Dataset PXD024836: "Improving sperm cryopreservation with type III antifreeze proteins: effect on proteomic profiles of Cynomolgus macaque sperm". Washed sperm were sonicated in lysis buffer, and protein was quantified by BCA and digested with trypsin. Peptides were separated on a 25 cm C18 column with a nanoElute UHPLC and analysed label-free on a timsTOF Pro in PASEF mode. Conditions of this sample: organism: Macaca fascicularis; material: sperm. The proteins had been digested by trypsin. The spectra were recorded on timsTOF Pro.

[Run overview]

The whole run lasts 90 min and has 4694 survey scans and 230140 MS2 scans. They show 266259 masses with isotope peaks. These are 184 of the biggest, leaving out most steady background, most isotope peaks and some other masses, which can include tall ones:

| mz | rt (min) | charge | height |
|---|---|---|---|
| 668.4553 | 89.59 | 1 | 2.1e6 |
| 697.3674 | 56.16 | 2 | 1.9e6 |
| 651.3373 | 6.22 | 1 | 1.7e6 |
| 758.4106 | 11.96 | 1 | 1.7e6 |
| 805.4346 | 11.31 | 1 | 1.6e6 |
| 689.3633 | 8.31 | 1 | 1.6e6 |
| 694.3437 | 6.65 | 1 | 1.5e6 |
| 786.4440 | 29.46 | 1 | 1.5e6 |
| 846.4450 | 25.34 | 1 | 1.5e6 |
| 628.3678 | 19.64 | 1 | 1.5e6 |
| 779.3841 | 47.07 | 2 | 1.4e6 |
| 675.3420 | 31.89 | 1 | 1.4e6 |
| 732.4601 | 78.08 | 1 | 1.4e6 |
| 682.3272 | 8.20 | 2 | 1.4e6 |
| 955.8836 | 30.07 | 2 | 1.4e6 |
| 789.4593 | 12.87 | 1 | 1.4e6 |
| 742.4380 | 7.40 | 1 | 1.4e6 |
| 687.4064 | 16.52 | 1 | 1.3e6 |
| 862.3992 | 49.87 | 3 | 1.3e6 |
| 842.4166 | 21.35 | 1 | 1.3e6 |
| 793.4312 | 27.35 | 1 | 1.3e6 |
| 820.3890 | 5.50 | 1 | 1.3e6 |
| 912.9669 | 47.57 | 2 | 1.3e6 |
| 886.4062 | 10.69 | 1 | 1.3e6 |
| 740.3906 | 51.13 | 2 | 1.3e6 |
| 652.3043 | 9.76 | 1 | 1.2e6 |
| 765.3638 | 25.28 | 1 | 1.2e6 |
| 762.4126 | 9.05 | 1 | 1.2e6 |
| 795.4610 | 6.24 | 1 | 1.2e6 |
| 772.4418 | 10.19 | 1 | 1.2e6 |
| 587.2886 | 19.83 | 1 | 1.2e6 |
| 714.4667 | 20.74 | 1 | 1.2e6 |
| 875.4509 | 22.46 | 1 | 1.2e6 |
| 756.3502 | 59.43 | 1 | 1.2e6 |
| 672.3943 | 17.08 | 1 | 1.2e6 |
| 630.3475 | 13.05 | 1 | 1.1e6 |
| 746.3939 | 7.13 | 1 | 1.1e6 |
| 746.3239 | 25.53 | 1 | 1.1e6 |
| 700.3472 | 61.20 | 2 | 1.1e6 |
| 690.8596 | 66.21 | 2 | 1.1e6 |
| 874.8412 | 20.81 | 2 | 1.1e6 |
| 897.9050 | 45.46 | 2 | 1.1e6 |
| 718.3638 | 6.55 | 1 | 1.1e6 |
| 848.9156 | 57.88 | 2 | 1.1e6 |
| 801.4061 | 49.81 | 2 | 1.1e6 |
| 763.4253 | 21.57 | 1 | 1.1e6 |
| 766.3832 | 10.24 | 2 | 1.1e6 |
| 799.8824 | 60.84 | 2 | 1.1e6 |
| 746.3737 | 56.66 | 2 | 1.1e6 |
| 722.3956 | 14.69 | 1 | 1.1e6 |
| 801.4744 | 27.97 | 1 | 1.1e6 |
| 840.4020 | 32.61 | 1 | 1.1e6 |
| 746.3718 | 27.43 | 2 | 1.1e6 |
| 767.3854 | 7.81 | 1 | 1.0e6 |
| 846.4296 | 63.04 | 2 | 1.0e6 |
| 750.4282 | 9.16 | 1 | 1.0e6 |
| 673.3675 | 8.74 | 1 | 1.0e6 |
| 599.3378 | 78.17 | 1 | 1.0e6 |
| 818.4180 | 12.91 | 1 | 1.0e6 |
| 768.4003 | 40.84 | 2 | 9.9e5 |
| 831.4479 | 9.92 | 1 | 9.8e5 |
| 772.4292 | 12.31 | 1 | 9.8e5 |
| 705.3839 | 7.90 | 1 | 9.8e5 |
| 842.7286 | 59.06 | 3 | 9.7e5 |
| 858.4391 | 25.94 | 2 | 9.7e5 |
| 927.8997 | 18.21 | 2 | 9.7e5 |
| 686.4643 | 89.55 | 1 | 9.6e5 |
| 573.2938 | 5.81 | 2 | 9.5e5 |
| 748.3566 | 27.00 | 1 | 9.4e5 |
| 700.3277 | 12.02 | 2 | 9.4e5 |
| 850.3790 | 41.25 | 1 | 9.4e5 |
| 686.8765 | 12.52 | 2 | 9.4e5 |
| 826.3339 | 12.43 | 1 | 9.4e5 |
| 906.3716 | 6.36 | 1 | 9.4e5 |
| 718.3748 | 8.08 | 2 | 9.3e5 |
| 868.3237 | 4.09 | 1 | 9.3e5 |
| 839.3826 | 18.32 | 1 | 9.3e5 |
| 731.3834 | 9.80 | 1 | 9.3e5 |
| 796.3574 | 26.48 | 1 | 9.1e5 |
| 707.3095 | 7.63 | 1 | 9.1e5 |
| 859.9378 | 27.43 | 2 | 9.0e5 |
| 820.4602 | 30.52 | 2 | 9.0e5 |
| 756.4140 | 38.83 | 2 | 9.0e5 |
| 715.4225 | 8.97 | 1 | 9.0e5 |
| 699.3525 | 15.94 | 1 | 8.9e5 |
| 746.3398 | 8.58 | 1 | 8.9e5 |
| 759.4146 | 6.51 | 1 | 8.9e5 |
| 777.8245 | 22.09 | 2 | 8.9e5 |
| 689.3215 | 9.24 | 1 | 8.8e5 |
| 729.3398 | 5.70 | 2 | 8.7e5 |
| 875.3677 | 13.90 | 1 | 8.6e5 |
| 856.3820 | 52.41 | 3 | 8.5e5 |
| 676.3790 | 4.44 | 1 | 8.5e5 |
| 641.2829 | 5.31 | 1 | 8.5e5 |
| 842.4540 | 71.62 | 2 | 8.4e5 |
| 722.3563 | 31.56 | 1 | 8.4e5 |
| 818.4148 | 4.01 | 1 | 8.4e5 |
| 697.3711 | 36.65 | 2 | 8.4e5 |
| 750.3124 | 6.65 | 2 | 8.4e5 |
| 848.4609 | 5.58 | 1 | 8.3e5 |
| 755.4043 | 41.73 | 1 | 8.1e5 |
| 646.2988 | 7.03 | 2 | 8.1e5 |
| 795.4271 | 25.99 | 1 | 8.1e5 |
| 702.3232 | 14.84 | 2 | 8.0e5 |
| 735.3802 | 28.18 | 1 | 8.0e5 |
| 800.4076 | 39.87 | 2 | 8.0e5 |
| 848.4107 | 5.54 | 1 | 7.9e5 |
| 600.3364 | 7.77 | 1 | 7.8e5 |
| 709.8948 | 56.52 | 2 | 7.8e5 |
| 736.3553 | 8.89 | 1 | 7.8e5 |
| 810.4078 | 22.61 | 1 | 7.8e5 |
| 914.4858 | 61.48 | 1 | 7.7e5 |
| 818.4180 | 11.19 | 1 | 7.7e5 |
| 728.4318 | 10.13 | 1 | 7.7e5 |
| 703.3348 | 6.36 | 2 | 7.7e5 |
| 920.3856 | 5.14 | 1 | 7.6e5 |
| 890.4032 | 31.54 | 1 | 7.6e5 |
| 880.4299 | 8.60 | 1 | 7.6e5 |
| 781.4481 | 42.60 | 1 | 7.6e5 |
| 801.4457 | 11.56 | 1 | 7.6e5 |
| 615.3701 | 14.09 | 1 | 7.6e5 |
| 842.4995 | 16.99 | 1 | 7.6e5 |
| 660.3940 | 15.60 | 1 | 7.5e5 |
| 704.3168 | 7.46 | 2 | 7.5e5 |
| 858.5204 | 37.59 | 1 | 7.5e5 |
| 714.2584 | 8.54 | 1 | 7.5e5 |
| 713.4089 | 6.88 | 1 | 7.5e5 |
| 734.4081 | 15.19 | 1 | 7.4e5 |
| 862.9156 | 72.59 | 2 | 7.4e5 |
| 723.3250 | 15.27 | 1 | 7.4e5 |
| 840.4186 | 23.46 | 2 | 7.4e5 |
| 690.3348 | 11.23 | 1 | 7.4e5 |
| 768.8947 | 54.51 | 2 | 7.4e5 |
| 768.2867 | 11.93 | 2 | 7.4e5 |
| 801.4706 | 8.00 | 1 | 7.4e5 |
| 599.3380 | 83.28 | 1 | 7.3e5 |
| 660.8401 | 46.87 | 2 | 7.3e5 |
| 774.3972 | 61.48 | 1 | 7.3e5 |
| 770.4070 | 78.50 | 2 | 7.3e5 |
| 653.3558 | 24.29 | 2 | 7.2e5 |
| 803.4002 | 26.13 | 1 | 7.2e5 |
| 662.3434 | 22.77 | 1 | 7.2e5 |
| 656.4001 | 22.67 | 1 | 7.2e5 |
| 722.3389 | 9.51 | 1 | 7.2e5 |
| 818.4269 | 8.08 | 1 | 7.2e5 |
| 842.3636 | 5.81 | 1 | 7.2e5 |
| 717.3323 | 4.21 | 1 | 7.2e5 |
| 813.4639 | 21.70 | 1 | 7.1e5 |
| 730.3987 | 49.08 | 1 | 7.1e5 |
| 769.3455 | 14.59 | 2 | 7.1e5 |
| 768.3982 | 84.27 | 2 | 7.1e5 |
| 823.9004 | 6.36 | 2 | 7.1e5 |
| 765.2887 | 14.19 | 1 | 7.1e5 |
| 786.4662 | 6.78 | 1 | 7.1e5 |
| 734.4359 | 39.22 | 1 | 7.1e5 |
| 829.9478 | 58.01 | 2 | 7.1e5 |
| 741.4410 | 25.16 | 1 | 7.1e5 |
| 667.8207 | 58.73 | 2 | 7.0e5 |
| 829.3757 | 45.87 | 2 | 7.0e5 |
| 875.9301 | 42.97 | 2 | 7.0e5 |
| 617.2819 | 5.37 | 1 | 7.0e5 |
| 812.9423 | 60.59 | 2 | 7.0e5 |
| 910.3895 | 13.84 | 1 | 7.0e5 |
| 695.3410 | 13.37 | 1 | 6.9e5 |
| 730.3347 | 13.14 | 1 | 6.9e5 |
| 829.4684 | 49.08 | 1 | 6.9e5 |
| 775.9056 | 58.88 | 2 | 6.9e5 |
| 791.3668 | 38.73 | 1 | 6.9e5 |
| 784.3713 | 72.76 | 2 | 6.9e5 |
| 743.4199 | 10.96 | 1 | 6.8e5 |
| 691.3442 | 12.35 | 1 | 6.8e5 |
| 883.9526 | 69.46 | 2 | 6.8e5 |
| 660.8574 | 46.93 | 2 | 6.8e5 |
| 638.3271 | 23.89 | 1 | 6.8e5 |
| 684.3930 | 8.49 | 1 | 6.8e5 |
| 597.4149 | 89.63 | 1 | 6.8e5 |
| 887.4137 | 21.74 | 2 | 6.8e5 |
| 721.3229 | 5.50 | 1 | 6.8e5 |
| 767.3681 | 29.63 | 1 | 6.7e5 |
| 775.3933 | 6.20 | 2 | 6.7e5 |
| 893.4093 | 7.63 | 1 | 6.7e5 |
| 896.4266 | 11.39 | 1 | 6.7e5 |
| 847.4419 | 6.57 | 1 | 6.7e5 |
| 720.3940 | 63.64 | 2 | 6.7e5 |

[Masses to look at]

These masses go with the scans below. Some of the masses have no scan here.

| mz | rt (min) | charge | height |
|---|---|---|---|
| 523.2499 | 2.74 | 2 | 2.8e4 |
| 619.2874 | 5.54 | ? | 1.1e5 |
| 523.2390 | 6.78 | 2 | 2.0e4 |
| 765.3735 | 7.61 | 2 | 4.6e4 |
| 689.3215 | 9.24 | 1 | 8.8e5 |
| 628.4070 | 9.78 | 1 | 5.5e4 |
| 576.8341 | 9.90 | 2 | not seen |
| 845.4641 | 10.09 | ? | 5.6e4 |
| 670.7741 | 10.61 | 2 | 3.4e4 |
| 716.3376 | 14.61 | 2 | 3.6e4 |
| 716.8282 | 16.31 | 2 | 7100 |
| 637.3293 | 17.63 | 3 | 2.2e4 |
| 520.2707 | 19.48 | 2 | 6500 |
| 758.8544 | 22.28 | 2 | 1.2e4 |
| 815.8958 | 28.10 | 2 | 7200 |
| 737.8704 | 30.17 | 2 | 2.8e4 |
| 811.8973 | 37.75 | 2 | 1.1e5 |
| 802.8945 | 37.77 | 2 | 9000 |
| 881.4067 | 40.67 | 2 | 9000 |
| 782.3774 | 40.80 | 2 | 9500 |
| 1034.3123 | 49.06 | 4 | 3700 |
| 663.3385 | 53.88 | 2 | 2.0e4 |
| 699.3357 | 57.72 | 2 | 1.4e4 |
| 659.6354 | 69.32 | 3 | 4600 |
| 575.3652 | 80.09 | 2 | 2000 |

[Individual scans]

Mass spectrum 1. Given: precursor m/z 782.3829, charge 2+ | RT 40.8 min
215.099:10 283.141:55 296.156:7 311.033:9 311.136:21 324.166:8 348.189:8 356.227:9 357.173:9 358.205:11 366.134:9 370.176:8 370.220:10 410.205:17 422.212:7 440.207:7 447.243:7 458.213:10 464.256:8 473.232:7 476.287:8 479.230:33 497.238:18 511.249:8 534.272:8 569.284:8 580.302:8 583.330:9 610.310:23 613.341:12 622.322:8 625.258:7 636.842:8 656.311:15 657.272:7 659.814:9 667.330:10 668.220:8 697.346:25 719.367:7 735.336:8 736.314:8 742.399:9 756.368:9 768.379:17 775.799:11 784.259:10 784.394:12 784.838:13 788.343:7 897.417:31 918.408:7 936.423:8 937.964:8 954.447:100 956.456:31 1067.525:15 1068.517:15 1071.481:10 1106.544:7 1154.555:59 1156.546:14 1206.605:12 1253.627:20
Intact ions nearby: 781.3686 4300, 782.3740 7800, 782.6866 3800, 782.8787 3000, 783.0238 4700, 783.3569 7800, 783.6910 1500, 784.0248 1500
Proposed sequence: FYVSLGEASYAQTK
Posterior probability: 99%
Annotated peaks:
ion	m/z
a2	283.141
b2	311.136
y3-H2O	358.205
b3	410.205
y8-H2O²⁺	440.207
y4	447.243
b4-H2O	479.230
b4	497.238
y10²⁺	534.272
y5	610.310
b6	667.330
y6	697.346
y7	768.379
y8	897.417
b9-H2O	936.423
b9	954.447
y10	1067.525
y11	1154.555
y12	1253.627

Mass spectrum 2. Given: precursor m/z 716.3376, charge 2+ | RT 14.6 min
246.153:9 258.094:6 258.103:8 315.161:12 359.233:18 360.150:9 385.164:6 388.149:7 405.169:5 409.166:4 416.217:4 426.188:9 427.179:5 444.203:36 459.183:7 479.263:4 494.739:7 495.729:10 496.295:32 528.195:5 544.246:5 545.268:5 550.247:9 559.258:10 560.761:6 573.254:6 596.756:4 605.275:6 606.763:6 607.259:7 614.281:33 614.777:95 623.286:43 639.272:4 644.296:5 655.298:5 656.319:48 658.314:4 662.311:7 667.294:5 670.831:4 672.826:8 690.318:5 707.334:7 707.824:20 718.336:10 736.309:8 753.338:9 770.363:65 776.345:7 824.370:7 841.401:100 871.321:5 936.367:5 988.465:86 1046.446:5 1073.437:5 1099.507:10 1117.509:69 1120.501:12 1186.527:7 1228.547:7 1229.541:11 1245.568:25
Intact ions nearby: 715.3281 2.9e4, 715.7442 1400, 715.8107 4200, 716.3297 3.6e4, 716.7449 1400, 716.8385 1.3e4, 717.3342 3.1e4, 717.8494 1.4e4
Proposed sequence: SVQEFANC[Carbamidomethyl]HLAR
Posterior probability: 99%
Annotated peaks:
ion	m/z
y2	246.153
QE internal	258.103
b3	315.161
y3	359.233
QEF internal	405.169
b4-H2O	426.188
b4-NH3	427.179
b4	444.203
y4-NH3	479.263
y8²⁺	494.739
y4	496.295
y9-H2O²⁺	550.247
y9²⁺	559.258
b5-H2O	573.254
y10-H2O²⁺	614.281
y10-NH3²⁺	614.777
y10²⁺	623.286
b6-H2O	644.296
y5	656.319
b6	662.311
y11²⁺	672.826
parent-H2O²⁺	707.334
parent-NH3²⁺	707.824
y6-NH3	753.338
y6	770.363
b7	776.345
y7-NH3	824.370
y7	841.401
b8	936.367
y8	988.465
b9	1073.437
y9-H2O	1099.507
y9	1117.509
b10	1186.527
y10-NH3	1228.547
y10	1245.568

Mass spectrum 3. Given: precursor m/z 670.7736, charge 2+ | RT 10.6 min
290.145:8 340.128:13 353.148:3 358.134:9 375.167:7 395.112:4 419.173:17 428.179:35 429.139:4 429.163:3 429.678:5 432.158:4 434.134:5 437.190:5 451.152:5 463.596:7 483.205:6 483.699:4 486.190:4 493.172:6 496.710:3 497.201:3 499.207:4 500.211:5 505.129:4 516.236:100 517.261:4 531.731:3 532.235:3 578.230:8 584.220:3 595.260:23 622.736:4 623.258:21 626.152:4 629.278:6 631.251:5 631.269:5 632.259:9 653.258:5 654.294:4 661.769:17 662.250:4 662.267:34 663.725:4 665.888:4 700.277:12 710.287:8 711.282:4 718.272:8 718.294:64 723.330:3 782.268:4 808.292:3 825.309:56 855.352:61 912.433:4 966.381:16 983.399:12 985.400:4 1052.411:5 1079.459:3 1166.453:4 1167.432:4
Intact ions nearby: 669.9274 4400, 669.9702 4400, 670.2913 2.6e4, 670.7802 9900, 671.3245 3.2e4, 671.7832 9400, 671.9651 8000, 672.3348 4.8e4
Proposed sequence: C[Carbamidomethyl]TLQ[Ammonia-loss]HSDPEDR
Posterior probability: 65%
Next best: something unlisted, 35%
Annotated peaks:
ion	m/z
y2	290.145
b3	375.167
y7-H2O²⁺	419.173
y7²⁺	428.179
Q[Ammonia-loss]HSD internal	451.152
y8²⁺	483.699
b4	486.190
y4-NH3	499.207
y4	516.236
y9-NH3²⁺	531.731
y9-NH3²⁺+i	532.235
a5	595.260
b5	623.258
y5	631.269
parent-H2O²⁺	661.769
parent-NH3²⁺	662.267
y6-H2O	700.277
b6	710.287
y6	718.294
b7-NH3	808.292
b7	825.309
y7	855.352
y8	966.381
y9	1079.459
b10	1166.453

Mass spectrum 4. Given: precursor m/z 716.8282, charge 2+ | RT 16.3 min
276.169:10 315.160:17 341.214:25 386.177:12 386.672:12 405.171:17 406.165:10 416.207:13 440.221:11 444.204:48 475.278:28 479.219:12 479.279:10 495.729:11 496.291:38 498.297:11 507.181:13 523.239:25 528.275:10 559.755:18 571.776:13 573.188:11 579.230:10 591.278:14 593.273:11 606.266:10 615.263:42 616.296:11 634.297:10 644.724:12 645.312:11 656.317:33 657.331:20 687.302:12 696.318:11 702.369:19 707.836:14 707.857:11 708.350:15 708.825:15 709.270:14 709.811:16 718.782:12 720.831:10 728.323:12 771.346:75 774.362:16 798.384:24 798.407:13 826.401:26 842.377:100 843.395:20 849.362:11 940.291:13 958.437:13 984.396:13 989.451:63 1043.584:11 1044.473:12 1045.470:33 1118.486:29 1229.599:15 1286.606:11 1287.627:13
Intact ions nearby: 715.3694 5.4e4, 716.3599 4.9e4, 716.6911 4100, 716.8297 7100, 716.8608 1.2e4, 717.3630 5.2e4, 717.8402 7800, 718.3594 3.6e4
Against scan 2, the neutral mass is about 0.98 Da heavier. Recurring here: that scan's b3, b4, y4 and y5. Moved by the same mass, divided by the ion's charge: scan 2's y6 to 771.346, y7 to 842.377, y8 to 989.451, y9 to 1118.486, y9²⁺ to 559.755.
Proposed sequence: SVQEFAN[Deamidated]C[Carbamidomethyl]HLAR
Posterior probability: 99%
Annotated peaks:
ion	m/z
b3	315.160
y6²⁺	386.177
QEF internal	405.171
a4	416.207
b4	444.204
y4	496.291
y9²⁺	559.755
b5	591.278
y10-NH3²⁺	615.263
y5	656.317
y6	771.346
y7	842.377
y8	989.451
y9	1118.486

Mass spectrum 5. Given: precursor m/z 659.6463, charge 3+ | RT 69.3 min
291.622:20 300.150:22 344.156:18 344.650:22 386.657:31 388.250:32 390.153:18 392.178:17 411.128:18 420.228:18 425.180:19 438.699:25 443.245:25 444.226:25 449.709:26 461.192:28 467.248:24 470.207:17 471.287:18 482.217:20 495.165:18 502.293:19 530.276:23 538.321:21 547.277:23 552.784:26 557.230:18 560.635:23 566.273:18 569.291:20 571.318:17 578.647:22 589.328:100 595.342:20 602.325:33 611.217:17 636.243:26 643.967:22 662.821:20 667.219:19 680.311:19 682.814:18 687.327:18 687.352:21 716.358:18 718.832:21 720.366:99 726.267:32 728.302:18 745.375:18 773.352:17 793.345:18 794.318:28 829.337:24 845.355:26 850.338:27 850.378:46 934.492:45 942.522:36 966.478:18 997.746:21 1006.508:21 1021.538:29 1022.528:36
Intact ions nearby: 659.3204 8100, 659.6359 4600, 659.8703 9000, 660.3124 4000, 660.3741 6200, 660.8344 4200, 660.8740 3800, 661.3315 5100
Proposed sequence: LDAFYSC[Carbamidomethyl]VSTLMSNQLK
Posterior probability: 90%
Annotated peaks:
ion	m/z
b3	300.150
y3	388.250
YSC[Carbamidomethyl] internal	411.128
y4	502.293
y5-H2O	571.318
y5	589.328
y6	720.366
y8	934.492
y9	1021.538

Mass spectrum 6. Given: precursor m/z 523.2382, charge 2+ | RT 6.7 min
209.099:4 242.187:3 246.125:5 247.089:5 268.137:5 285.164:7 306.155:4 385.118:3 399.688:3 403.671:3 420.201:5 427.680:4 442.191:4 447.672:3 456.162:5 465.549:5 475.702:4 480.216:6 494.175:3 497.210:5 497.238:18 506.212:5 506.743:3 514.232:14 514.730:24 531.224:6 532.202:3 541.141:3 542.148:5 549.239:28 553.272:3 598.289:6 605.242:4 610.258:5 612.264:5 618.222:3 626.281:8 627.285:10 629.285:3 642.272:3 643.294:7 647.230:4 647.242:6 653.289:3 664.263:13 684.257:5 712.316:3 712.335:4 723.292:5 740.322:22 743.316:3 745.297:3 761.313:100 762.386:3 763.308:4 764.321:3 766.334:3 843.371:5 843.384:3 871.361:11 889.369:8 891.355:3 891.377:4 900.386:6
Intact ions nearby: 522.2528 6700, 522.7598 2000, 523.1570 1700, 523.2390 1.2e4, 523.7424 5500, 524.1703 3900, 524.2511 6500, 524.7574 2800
Proposed sequence: QRPDENMR
Posterior probability: 99%
Annotated peaks:
ion	m/z
b2-NH3	268.137
b2	285.164
y2	306.155
y3	420.201
b4-NH3	480.216
b4	497.238
parent-H2O²⁺	514.232
parent-NH3²⁺	514.730
y4-H2O	531.224
y4	549.239
a5	598.289
b5	626.281
y5-NH3	647.242
y5	664.263
b6-NH3	723.292
b6	740.322
y6	761.313
a7	843.371
b7	871.361
y7-NH3	900.386

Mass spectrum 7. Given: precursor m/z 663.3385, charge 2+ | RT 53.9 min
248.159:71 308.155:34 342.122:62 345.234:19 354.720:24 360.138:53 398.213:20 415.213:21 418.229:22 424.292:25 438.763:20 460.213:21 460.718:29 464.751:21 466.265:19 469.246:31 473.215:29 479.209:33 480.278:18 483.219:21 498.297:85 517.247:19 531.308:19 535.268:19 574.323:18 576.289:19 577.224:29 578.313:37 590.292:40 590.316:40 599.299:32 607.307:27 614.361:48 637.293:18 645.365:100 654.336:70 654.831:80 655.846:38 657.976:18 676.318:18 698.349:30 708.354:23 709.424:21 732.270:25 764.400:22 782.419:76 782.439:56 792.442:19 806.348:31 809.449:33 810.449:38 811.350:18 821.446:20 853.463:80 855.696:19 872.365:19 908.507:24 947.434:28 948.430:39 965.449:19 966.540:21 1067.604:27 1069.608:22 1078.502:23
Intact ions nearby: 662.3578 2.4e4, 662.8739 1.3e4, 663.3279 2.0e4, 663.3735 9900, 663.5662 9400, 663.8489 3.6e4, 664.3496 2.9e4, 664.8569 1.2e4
Proposed sequence: EETLAHFHLTK
Posterior probability: 99%
Annotated peaks:
ion	m/z
y2	248.159
b3-H2O	342.122
b3	360.138
ETLA internal	415.213
y7-H2O²⁺	418.229
b4	473.215
b8²⁺	483.219
y4	498.297
b10²⁺	590.292
y10-NH3²⁺	590.316
y5	645.365
parent-H2O²⁺	654.336
parent-NH3²⁺	654.831
y6	782.439
y7	853.463
b8-H2O	947.434
b8	965.449
y8	966.540
y9	1067.604

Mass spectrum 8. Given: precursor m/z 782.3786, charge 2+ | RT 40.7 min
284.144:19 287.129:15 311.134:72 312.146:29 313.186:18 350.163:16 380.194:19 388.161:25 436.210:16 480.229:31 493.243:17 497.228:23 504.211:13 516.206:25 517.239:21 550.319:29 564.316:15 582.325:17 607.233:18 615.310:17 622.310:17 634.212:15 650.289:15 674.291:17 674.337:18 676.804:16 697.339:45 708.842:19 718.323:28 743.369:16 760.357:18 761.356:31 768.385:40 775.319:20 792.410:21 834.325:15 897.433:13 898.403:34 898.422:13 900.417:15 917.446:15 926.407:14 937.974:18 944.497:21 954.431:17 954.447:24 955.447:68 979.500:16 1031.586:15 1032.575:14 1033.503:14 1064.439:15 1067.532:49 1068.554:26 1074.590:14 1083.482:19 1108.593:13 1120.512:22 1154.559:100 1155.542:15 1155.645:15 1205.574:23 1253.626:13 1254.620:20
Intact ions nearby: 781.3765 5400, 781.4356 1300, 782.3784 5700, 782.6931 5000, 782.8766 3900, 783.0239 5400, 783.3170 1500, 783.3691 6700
The same precursor as scan 1 and at about the same time. Recurring here: that scan's b4, b9, y6, y7, y8, y10, y11 and y12.
Proposed sequence: FYVSLGEASYAQTK
Posterior probability: 99%
Annotated peaks:
ion	m/z
b2	311.134
b4	497.228
y6	697.339
y13²⁺	708.842
y7	768.385
y8	897.433
b9	954.447
y10	1067.532
y11	1154.559
y12	1253.626
y12+i	1254.620

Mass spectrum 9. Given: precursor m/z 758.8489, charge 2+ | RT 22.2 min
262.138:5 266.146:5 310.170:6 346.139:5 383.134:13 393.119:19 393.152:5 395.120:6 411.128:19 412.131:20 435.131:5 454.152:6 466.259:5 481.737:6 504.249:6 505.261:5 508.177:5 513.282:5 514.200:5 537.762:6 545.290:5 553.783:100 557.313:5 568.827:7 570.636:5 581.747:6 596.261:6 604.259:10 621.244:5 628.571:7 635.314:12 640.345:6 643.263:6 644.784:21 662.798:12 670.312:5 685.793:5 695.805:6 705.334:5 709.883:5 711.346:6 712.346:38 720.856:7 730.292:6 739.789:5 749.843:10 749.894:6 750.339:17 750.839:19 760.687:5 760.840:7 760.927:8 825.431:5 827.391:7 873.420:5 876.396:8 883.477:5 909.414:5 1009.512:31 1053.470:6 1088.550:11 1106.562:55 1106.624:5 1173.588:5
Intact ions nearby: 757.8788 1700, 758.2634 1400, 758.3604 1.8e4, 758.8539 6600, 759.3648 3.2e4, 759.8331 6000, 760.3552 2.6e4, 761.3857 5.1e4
Proposed sequence: C[Carbamidomethyl]SYPPSIAHGHYK
Posterior probability: 99%
Annotated peaks:
ion	m/z
y2	310.170
a3	383.134
b3-H2O	393.119
b3	411.128
PPSIA internal	466.259
y4	504.249
y9²⁺	505.261
b4	508.177
y10²⁺	553.783
b11²⁺	604.259
y11²⁺	635.314
y12-NH3²⁺	670.312
b12²⁺	685.793
y6	712.346
parent-H2O²⁺	749.843
parent-NH3²⁺	750.339
parent-NH3²⁺+i	750.839
y7	825.431
b8	876.396
y9	1009.512
y10-H2O	1088.550
y10	1106.562

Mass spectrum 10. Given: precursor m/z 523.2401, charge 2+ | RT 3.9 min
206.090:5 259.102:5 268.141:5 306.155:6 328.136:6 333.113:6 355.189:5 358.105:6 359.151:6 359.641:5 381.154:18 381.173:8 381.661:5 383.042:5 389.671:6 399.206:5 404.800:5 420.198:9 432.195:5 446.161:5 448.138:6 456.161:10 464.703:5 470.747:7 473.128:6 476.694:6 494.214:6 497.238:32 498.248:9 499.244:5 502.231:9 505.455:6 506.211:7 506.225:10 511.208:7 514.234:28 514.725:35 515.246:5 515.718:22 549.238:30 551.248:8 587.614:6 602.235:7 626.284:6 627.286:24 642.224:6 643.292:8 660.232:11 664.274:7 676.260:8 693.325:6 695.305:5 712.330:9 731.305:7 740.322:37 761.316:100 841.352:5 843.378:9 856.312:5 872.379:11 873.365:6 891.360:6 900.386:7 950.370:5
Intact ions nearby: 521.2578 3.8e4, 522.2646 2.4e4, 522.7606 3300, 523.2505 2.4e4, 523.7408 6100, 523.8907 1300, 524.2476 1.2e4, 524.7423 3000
The same precursor as scan 6, but 3 min earlier. Shared peaks include that scan's b4, b5, b6, y2, y3, y4, y5 and y6.
Proposed sequence: QRPDENMR
Posterior probability: 98%
Annotated peaks:
ion	m/z
b2-NH3	268.141
y2	306.155
y3	420.198
b4	497.238
parent-H2O²⁺	514.234
parent-NH3²⁺	514.725
y4	549.238
b5	626.284
y5	664.274
a6	712.330
b6	740.322
y6	761.316
y7-NH3	900.386

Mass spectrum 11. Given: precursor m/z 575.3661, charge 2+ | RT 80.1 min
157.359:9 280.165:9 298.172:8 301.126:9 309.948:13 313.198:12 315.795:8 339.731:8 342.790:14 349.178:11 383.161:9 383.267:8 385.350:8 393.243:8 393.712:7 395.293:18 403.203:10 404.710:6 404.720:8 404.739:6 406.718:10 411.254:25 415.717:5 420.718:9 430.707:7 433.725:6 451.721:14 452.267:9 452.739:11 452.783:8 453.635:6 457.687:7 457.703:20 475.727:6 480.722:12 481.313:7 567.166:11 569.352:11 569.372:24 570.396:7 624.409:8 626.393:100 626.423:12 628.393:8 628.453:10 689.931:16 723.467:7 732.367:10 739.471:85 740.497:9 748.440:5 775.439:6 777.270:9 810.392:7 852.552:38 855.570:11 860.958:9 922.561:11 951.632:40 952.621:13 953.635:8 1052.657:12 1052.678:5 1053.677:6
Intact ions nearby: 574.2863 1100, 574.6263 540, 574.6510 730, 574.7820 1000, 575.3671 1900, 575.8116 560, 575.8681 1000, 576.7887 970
Proposed sequence: PSLLLQLPLR
Posterior probability: 90%
Annotated peaks:
ion	m/z
b3	298.172
b4-H2O	393.243
b4	411.254
y5	626.393
y6	739.471
y7	852.552
y9	1052.657

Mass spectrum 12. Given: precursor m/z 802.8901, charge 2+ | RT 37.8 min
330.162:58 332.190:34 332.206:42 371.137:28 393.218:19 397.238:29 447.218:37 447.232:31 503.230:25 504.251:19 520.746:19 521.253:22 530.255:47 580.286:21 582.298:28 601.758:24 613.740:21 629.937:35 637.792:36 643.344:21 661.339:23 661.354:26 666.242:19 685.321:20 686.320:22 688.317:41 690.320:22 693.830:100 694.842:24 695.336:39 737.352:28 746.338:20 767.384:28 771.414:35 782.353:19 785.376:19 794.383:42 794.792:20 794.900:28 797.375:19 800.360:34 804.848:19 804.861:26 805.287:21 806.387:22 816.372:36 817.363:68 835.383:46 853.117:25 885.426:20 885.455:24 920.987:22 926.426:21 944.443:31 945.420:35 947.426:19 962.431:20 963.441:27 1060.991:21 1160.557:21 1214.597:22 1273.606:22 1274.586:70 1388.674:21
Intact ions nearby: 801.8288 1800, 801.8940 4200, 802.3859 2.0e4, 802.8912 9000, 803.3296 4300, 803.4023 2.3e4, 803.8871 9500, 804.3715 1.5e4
Proposed sequence: AFLDTLQNQAEASS[Dehydrated]K
Posterior probability: 10%
Next best: AFLDTLQNQAEAS[Dehydrated]SK, 10%; AFLDTLQNQAE[Dehydrated]ASSK, 5%; something unlisted, 75%
Annotated peaks, taking the likeliest candidate:
ion	m/z
b4	447.218
y10-NH3²⁺	520.746
b5-H2O	530.255
b6-H2O	643.344
b6	661.354
y7-NH3	685.321
y14²⁺	767.384
b7-H2O	771.414
parent-NH3²⁺	794.383
y8	816.372
b8-H2O	885.455
y9-H2O	926.426
y9	944.443
y12	1273.606

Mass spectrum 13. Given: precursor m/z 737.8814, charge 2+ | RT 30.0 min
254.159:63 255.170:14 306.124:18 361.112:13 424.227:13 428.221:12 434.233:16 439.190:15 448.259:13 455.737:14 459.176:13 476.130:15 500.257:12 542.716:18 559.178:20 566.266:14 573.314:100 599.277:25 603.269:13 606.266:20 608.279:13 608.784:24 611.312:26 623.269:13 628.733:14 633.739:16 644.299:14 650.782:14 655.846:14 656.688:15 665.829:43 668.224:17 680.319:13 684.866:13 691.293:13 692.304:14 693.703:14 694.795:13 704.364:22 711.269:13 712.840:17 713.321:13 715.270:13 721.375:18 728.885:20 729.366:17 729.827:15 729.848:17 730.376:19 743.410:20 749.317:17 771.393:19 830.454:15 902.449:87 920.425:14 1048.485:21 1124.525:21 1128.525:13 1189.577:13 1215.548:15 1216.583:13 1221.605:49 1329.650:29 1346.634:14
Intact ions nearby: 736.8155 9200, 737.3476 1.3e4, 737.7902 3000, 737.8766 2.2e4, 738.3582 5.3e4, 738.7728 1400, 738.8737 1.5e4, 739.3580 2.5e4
Proposed sequence: PRPPPPEMPESLK
Posterior probability: 60%
Next best: something unlisted, 40%
Annotated peaks:
ion	m/z
b2	254.159
b4	448.259
b9²⁺	500.257
y5	573.314
b11-H2O²⁺	599.277
b11²⁺	608.279
y11²⁺	611.312
y6	704.364
parent-H2O²⁺	728.885
parent-NH3²⁺	729.366
a7	743.410
b7	771.393
b8	902.449
b10	1128.525
y11	1221.605

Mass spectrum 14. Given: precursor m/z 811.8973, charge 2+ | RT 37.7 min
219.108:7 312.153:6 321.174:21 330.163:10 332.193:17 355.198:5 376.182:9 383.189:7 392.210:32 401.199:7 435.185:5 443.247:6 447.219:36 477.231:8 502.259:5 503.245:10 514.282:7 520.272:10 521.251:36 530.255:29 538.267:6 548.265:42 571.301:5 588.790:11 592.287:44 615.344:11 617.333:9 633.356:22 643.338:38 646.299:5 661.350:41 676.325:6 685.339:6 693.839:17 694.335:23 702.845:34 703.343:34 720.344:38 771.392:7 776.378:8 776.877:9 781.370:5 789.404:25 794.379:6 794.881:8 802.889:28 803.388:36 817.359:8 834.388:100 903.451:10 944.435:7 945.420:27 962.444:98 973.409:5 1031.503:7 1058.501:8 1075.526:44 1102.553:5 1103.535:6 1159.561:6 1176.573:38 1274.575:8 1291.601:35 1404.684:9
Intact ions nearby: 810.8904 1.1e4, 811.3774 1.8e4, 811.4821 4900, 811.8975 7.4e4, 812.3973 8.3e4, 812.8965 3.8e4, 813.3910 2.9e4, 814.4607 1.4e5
Proposed sequence: AFLDTLQNQAEASSK
Posterior probability: 99%
Annotated peaks:
ion	m/z
b2	219.108
LDT-H2O internal	312.153
y3	321.174
LDT internal	330.163
b3	332.193
FLD internal	376.182
y4	392.210
LDTL internal	443.247
b4	447.219
FLDT internal	477.231
y5-H2O	503.245
a5	520.272
y5	521.251
b5-H2O	530.255
y10²⁺	538.267
b5	548.265
y11²⁺	588.790
y6	592.287
a6	633.356
b6-H2O	643.338
y12²⁺	646.299
b6	661.350
y13-H2O²⁺	693.839
y13-NH3²⁺	694.335
y13²⁺	702.845
y13²⁺+i	703.343
y7	720.344
b7-H2O	771.392
y14²⁺	776.378
y14²⁺+i	776.877
b7	789.404
parent-H2O²⁺	802.889
parent-NH3²⁺	803.388
y8-NH3	817.359
y8	834.388
b8	903.451
y9-H2O	944.435
y9-NH3	945.420
y9	962.444
b9	1031.503
y10-NH3	1058.501
y10	1075.526
y11	1176.573
y12-NH3	1274.575
y12	1291.601
y13	1404.684

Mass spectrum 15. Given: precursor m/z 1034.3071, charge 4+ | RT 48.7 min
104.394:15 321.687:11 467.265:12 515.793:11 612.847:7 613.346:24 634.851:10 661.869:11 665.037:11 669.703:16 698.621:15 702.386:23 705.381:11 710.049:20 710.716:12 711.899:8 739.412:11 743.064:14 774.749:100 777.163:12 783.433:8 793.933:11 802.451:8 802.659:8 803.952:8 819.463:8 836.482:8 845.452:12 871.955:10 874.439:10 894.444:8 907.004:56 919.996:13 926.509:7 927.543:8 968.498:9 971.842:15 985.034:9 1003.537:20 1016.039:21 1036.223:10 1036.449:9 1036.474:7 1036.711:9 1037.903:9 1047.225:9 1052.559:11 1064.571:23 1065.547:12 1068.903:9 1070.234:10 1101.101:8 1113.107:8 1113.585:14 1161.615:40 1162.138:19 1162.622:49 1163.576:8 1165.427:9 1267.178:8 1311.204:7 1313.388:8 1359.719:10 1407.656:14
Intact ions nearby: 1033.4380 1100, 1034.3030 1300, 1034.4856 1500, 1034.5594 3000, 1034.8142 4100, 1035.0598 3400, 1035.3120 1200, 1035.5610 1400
Proposed sequence: no reliable match

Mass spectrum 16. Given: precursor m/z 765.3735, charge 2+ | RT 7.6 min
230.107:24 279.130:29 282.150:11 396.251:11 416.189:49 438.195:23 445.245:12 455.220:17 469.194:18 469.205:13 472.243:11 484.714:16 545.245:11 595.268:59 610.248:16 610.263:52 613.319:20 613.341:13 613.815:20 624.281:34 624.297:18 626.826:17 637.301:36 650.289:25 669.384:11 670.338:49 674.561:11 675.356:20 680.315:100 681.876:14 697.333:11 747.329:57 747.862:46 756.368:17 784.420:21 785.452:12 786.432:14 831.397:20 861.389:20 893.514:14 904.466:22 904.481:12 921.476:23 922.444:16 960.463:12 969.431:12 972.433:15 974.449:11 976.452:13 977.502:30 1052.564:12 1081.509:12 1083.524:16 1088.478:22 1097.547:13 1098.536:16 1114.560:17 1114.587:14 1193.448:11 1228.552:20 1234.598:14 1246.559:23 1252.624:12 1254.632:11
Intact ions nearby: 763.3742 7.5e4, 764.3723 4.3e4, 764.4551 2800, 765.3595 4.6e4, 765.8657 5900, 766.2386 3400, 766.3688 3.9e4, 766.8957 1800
Proposed sequence: AVIGTNNIHGHHPY
Posterior probability: 99%
Annotated peaks:
ion	m/z
y2	279.130
y3	416.189
y10²⁺	595.268
y5	610.263
b7	670.338
y12²⁺	680.315
y6	747.329
parent-H2O²⁺	756.368
b10-NH3	960.463
y8	974.449
b10	977.502
y9	1088.478
b11-NH3	1097.547
b11	1114.587
y11-H2O	1228.552
b12-NH3	1234.598
y11	1246.559

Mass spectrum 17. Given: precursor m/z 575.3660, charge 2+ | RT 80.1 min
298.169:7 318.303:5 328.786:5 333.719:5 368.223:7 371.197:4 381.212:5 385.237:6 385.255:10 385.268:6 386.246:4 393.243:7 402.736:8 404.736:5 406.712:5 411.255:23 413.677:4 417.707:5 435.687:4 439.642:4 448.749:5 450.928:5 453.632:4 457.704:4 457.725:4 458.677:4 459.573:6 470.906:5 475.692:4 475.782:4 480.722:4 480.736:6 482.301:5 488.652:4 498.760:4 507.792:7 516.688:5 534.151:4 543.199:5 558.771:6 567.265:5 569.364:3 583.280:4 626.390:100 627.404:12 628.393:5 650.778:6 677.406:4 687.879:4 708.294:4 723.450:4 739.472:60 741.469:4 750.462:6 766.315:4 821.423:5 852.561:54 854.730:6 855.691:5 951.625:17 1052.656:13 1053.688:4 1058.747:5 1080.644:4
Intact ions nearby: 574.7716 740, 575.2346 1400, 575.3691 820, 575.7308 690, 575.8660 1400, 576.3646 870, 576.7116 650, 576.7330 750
Same precursor as scan 11 and at about the same time. Recurring here: scan 11's b3, b4, y5, y6, y7 and y9.
Proposed sequence: PSLLLQLPLR
Posterior probability: 90%
Annotated peaks:
ion	m/z
b3	298.169
y3-NH3	368.223
y3	385.255
b4-H2O	393.243
b4	411.255
y5	626.390
y6	739.472
y7	852.561
y9	1052.656

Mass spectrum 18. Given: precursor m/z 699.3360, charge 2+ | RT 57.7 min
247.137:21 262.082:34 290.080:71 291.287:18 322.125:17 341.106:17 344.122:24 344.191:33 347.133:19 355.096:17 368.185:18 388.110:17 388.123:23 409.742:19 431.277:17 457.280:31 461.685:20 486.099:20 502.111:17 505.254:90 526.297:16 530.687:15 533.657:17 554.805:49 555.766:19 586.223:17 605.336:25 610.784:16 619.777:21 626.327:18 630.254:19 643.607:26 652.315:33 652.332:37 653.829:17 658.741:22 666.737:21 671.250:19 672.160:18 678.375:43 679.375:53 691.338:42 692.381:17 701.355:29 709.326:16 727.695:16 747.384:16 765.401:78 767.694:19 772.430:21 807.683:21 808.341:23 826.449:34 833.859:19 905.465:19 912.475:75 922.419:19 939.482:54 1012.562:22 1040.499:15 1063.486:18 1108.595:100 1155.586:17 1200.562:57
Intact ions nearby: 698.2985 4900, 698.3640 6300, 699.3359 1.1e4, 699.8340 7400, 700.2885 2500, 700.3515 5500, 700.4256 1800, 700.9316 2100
Proposed sequence: C[Carbamidomethyl]EPVFLFSVN[Deamidated]GK
Posterior probability: 70%
Next best: something unlisted, 30%
Annotated peaks:
ion	m/z
a2	262.082
b2	290.080
PVFL internal	457.280
y5	505.254
y10²⁺	554.805
y6	652.332
y7-H2O	747.384
y7	765.401
y8	912.475
y10	1108.595

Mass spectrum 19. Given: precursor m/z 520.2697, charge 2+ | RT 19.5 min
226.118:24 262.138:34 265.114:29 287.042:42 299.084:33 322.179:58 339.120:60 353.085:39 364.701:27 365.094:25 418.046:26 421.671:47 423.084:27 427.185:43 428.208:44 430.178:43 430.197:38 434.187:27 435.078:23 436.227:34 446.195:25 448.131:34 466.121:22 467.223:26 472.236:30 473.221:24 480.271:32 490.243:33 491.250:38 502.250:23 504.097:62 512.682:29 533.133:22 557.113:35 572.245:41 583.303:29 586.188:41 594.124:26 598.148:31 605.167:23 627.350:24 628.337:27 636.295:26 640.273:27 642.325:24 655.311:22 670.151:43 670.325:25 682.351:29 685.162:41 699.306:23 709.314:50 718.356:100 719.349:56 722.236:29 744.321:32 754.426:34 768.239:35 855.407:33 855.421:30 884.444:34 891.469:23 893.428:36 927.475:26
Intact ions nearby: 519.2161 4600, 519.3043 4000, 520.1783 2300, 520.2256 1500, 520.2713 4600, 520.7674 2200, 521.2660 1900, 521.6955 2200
Proposed sequence: ALHLDEVDK
Posterior probability: 98%
Annotated peaks:
ion	m/z
y2	262.138
b3	322.179
y7²⁺	428.208
y4-H2O	472.236
y4-NH3	473.221
y4	490.243
y6	718.356
y7	855.421
b8	893.428

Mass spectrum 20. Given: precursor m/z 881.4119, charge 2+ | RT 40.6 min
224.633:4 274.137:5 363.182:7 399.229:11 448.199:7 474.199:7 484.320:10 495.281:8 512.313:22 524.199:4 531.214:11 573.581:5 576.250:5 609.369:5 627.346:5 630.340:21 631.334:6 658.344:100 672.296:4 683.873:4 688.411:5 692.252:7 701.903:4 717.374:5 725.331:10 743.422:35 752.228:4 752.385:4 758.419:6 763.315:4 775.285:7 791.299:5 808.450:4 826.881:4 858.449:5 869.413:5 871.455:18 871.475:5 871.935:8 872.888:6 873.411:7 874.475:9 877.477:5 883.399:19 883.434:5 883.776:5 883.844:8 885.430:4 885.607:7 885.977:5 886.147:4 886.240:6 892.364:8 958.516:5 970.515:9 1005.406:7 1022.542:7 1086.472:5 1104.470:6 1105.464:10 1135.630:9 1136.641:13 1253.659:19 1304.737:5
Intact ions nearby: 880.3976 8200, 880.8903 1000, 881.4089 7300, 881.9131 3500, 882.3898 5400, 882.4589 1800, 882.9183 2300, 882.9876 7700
Proposed sequence: EALC[Carbamidomethyl]GC[Carbamidomethyl]TVNVPTLDGR
Posterior probability: 45%
Next best: EALC[Carbamidomethyl]GC[Carbamidomethyl]SINVPTLDGR, 5%; something unlisted, 50%
Annotated peaks, taking the likeliest candidate:
ion	m/z
b4	474.199
b5	531.214
y6	658.344
y8	871.455
parent-NH3²⁺	872.888
y9	970.515
b9	1005.406
b10-H2O	1086.472
b10	1104.470

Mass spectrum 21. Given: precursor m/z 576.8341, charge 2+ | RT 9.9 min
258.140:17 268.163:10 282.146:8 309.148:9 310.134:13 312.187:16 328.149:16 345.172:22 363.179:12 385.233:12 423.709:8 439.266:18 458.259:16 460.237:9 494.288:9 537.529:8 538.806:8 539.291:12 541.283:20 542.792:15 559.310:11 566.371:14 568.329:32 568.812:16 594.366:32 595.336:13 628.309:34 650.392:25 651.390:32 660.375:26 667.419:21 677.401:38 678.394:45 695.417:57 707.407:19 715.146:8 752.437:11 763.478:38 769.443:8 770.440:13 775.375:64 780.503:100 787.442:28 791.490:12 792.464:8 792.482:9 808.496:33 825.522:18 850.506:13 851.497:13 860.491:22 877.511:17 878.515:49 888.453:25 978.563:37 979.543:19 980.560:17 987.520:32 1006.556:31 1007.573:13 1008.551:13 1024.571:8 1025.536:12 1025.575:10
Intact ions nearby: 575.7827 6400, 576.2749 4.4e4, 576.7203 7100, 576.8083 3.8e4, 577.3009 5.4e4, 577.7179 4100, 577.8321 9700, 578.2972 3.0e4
Proposed sequence: LNRPLTLS[Dehydrated]EK
Posterior probability: 85%
Next best: something unlisted, 15%
Annotated peaks:
ion	m/z
y2-H2O	258.140
PLT internal	312.187
y3-NH3	328.149
y3	345.172
y7²⁺	385.233
b8²⁺	439.266
y4	458.259
y5	559.310
a5	566.371
parent-NH3²⁺	568.329
b5	594.366
a6	667.419
b6-H2O	677.401
b6-NH3	678.394
b6	695.417
y7	769.443
a7	780.503
b7-NH3	791.490
b7	808.496
b8-NH3	860.491
b8	877.511
a9	978.563
b9	1006.556

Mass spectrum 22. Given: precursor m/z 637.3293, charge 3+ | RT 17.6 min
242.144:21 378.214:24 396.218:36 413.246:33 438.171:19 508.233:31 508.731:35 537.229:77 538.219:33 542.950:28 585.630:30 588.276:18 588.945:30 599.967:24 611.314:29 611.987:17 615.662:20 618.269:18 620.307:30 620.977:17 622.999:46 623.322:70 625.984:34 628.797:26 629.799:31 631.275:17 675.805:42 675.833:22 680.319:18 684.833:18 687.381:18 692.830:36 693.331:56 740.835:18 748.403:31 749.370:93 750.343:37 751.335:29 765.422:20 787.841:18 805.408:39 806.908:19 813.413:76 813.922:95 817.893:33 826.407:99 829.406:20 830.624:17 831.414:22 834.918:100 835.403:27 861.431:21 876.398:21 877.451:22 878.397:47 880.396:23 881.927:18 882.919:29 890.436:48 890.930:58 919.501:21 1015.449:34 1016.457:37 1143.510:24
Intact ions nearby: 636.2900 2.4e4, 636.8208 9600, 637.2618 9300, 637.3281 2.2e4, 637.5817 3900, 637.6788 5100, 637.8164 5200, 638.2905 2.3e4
Proposed sequence: LQK[Carbamyl]LQLQHQNVTC[Carbamidomethyl]EK
Posterior probability: 90%
Annotated peaks:
ion	m/z
b2	242.144
b3-NH3	396.218
b3	413.246
y8²⁺	508.233
y8²⁺+i	508.731
y4	537.229
y10²⁺	628.797
b11²⁺	687.381
y11²⁺	692.830
y11²⁺+i	693.331
y12²⁺	749.370
y6	750.343
y13-NH3²⁺	826.407
y13²⁺	834.918
y7	878.397
y14-NH3²⁺	890.436
y14-NH3²⁺+i	890.930
y8	1015.449
y8+i	1016.457
y9	1143.510

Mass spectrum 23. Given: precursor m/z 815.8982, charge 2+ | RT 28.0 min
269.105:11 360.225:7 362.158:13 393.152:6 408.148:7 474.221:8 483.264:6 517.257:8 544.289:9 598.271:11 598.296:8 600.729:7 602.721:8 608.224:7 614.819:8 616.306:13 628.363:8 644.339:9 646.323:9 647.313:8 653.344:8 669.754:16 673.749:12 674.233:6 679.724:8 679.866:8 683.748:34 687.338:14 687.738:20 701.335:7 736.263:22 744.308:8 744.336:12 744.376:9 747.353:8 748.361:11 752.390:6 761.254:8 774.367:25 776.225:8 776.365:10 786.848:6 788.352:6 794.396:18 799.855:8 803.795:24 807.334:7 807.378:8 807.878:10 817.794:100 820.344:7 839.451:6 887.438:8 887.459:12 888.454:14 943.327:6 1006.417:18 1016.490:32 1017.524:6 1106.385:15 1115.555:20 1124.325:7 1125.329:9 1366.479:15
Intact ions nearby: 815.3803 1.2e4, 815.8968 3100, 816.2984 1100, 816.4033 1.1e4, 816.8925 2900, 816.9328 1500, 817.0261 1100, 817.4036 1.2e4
Proposed sequence: TNEK[Carbamyl]VELQELNDR
Posterior probability: 35%
Next best: something unlisted, 65%
Annotated peaks:
ion	m/z
b5-NH3	598.271
b6	744.336
y6	774.367
parent-NH3²⁺	807.378
parent-NH3²⁺+i	807.878
y7	887.459
y8	1016.490
y9	1115.555

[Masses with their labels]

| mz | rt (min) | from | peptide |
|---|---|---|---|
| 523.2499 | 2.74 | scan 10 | QRPDENMR |
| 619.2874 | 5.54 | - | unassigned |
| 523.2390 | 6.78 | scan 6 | QRPDENMR |
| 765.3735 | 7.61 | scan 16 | AVIGTNNIHGHHPY |
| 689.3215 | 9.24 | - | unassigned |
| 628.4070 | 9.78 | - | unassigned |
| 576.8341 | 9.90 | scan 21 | LNRPLTLS[Dehydrated]EK |
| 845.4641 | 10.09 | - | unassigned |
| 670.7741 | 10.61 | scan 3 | C[Carbamidomethyl]TLQ[Ammonia-loss]HSDPEDR (uncertain) |
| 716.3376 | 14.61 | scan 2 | SVQEFANC[Carbamidomethyl]HLAR |
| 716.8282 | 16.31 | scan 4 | SVQEFAN[Deamidated]C[Carbamidomethyl]HLAR |
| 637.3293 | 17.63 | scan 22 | LQK[Carbamyl]LQLQHQNVTC[Carbamidomethyl]EK |
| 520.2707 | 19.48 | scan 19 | ALHLDEVDK |
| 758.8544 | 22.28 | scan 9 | C[Carbamidomethyl]SYPPSIAHGHYK |
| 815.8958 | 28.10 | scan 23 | TNEK[Carbamyl]VELQELNDR (only a guess) |
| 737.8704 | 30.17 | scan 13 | PRPPPPEMPESLK (uncertain) |
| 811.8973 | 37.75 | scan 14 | AFLDTLQNQAEASSK |
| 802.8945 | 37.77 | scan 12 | AFLDTLQNQAEASS[Dehydrated]K (only a guess) |
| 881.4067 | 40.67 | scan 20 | EALC[Carbamidomethyl]GC[Carbamidomethyl]TVNVPTLDGR (only a guess) |
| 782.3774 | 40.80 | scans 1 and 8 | FYVSLGEASYAQTK |
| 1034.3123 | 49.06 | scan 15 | unassigned |
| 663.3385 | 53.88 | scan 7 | EETLAHFHLTK |
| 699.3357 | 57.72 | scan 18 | C[Carbamidomethyl]EPVFLFSVN[Deamidated]GK (uncertain) |
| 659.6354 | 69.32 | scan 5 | LDAFYSC[Carbamidomethyl]VSTLMSNQLK |
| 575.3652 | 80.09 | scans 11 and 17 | PSLLLQLPLR |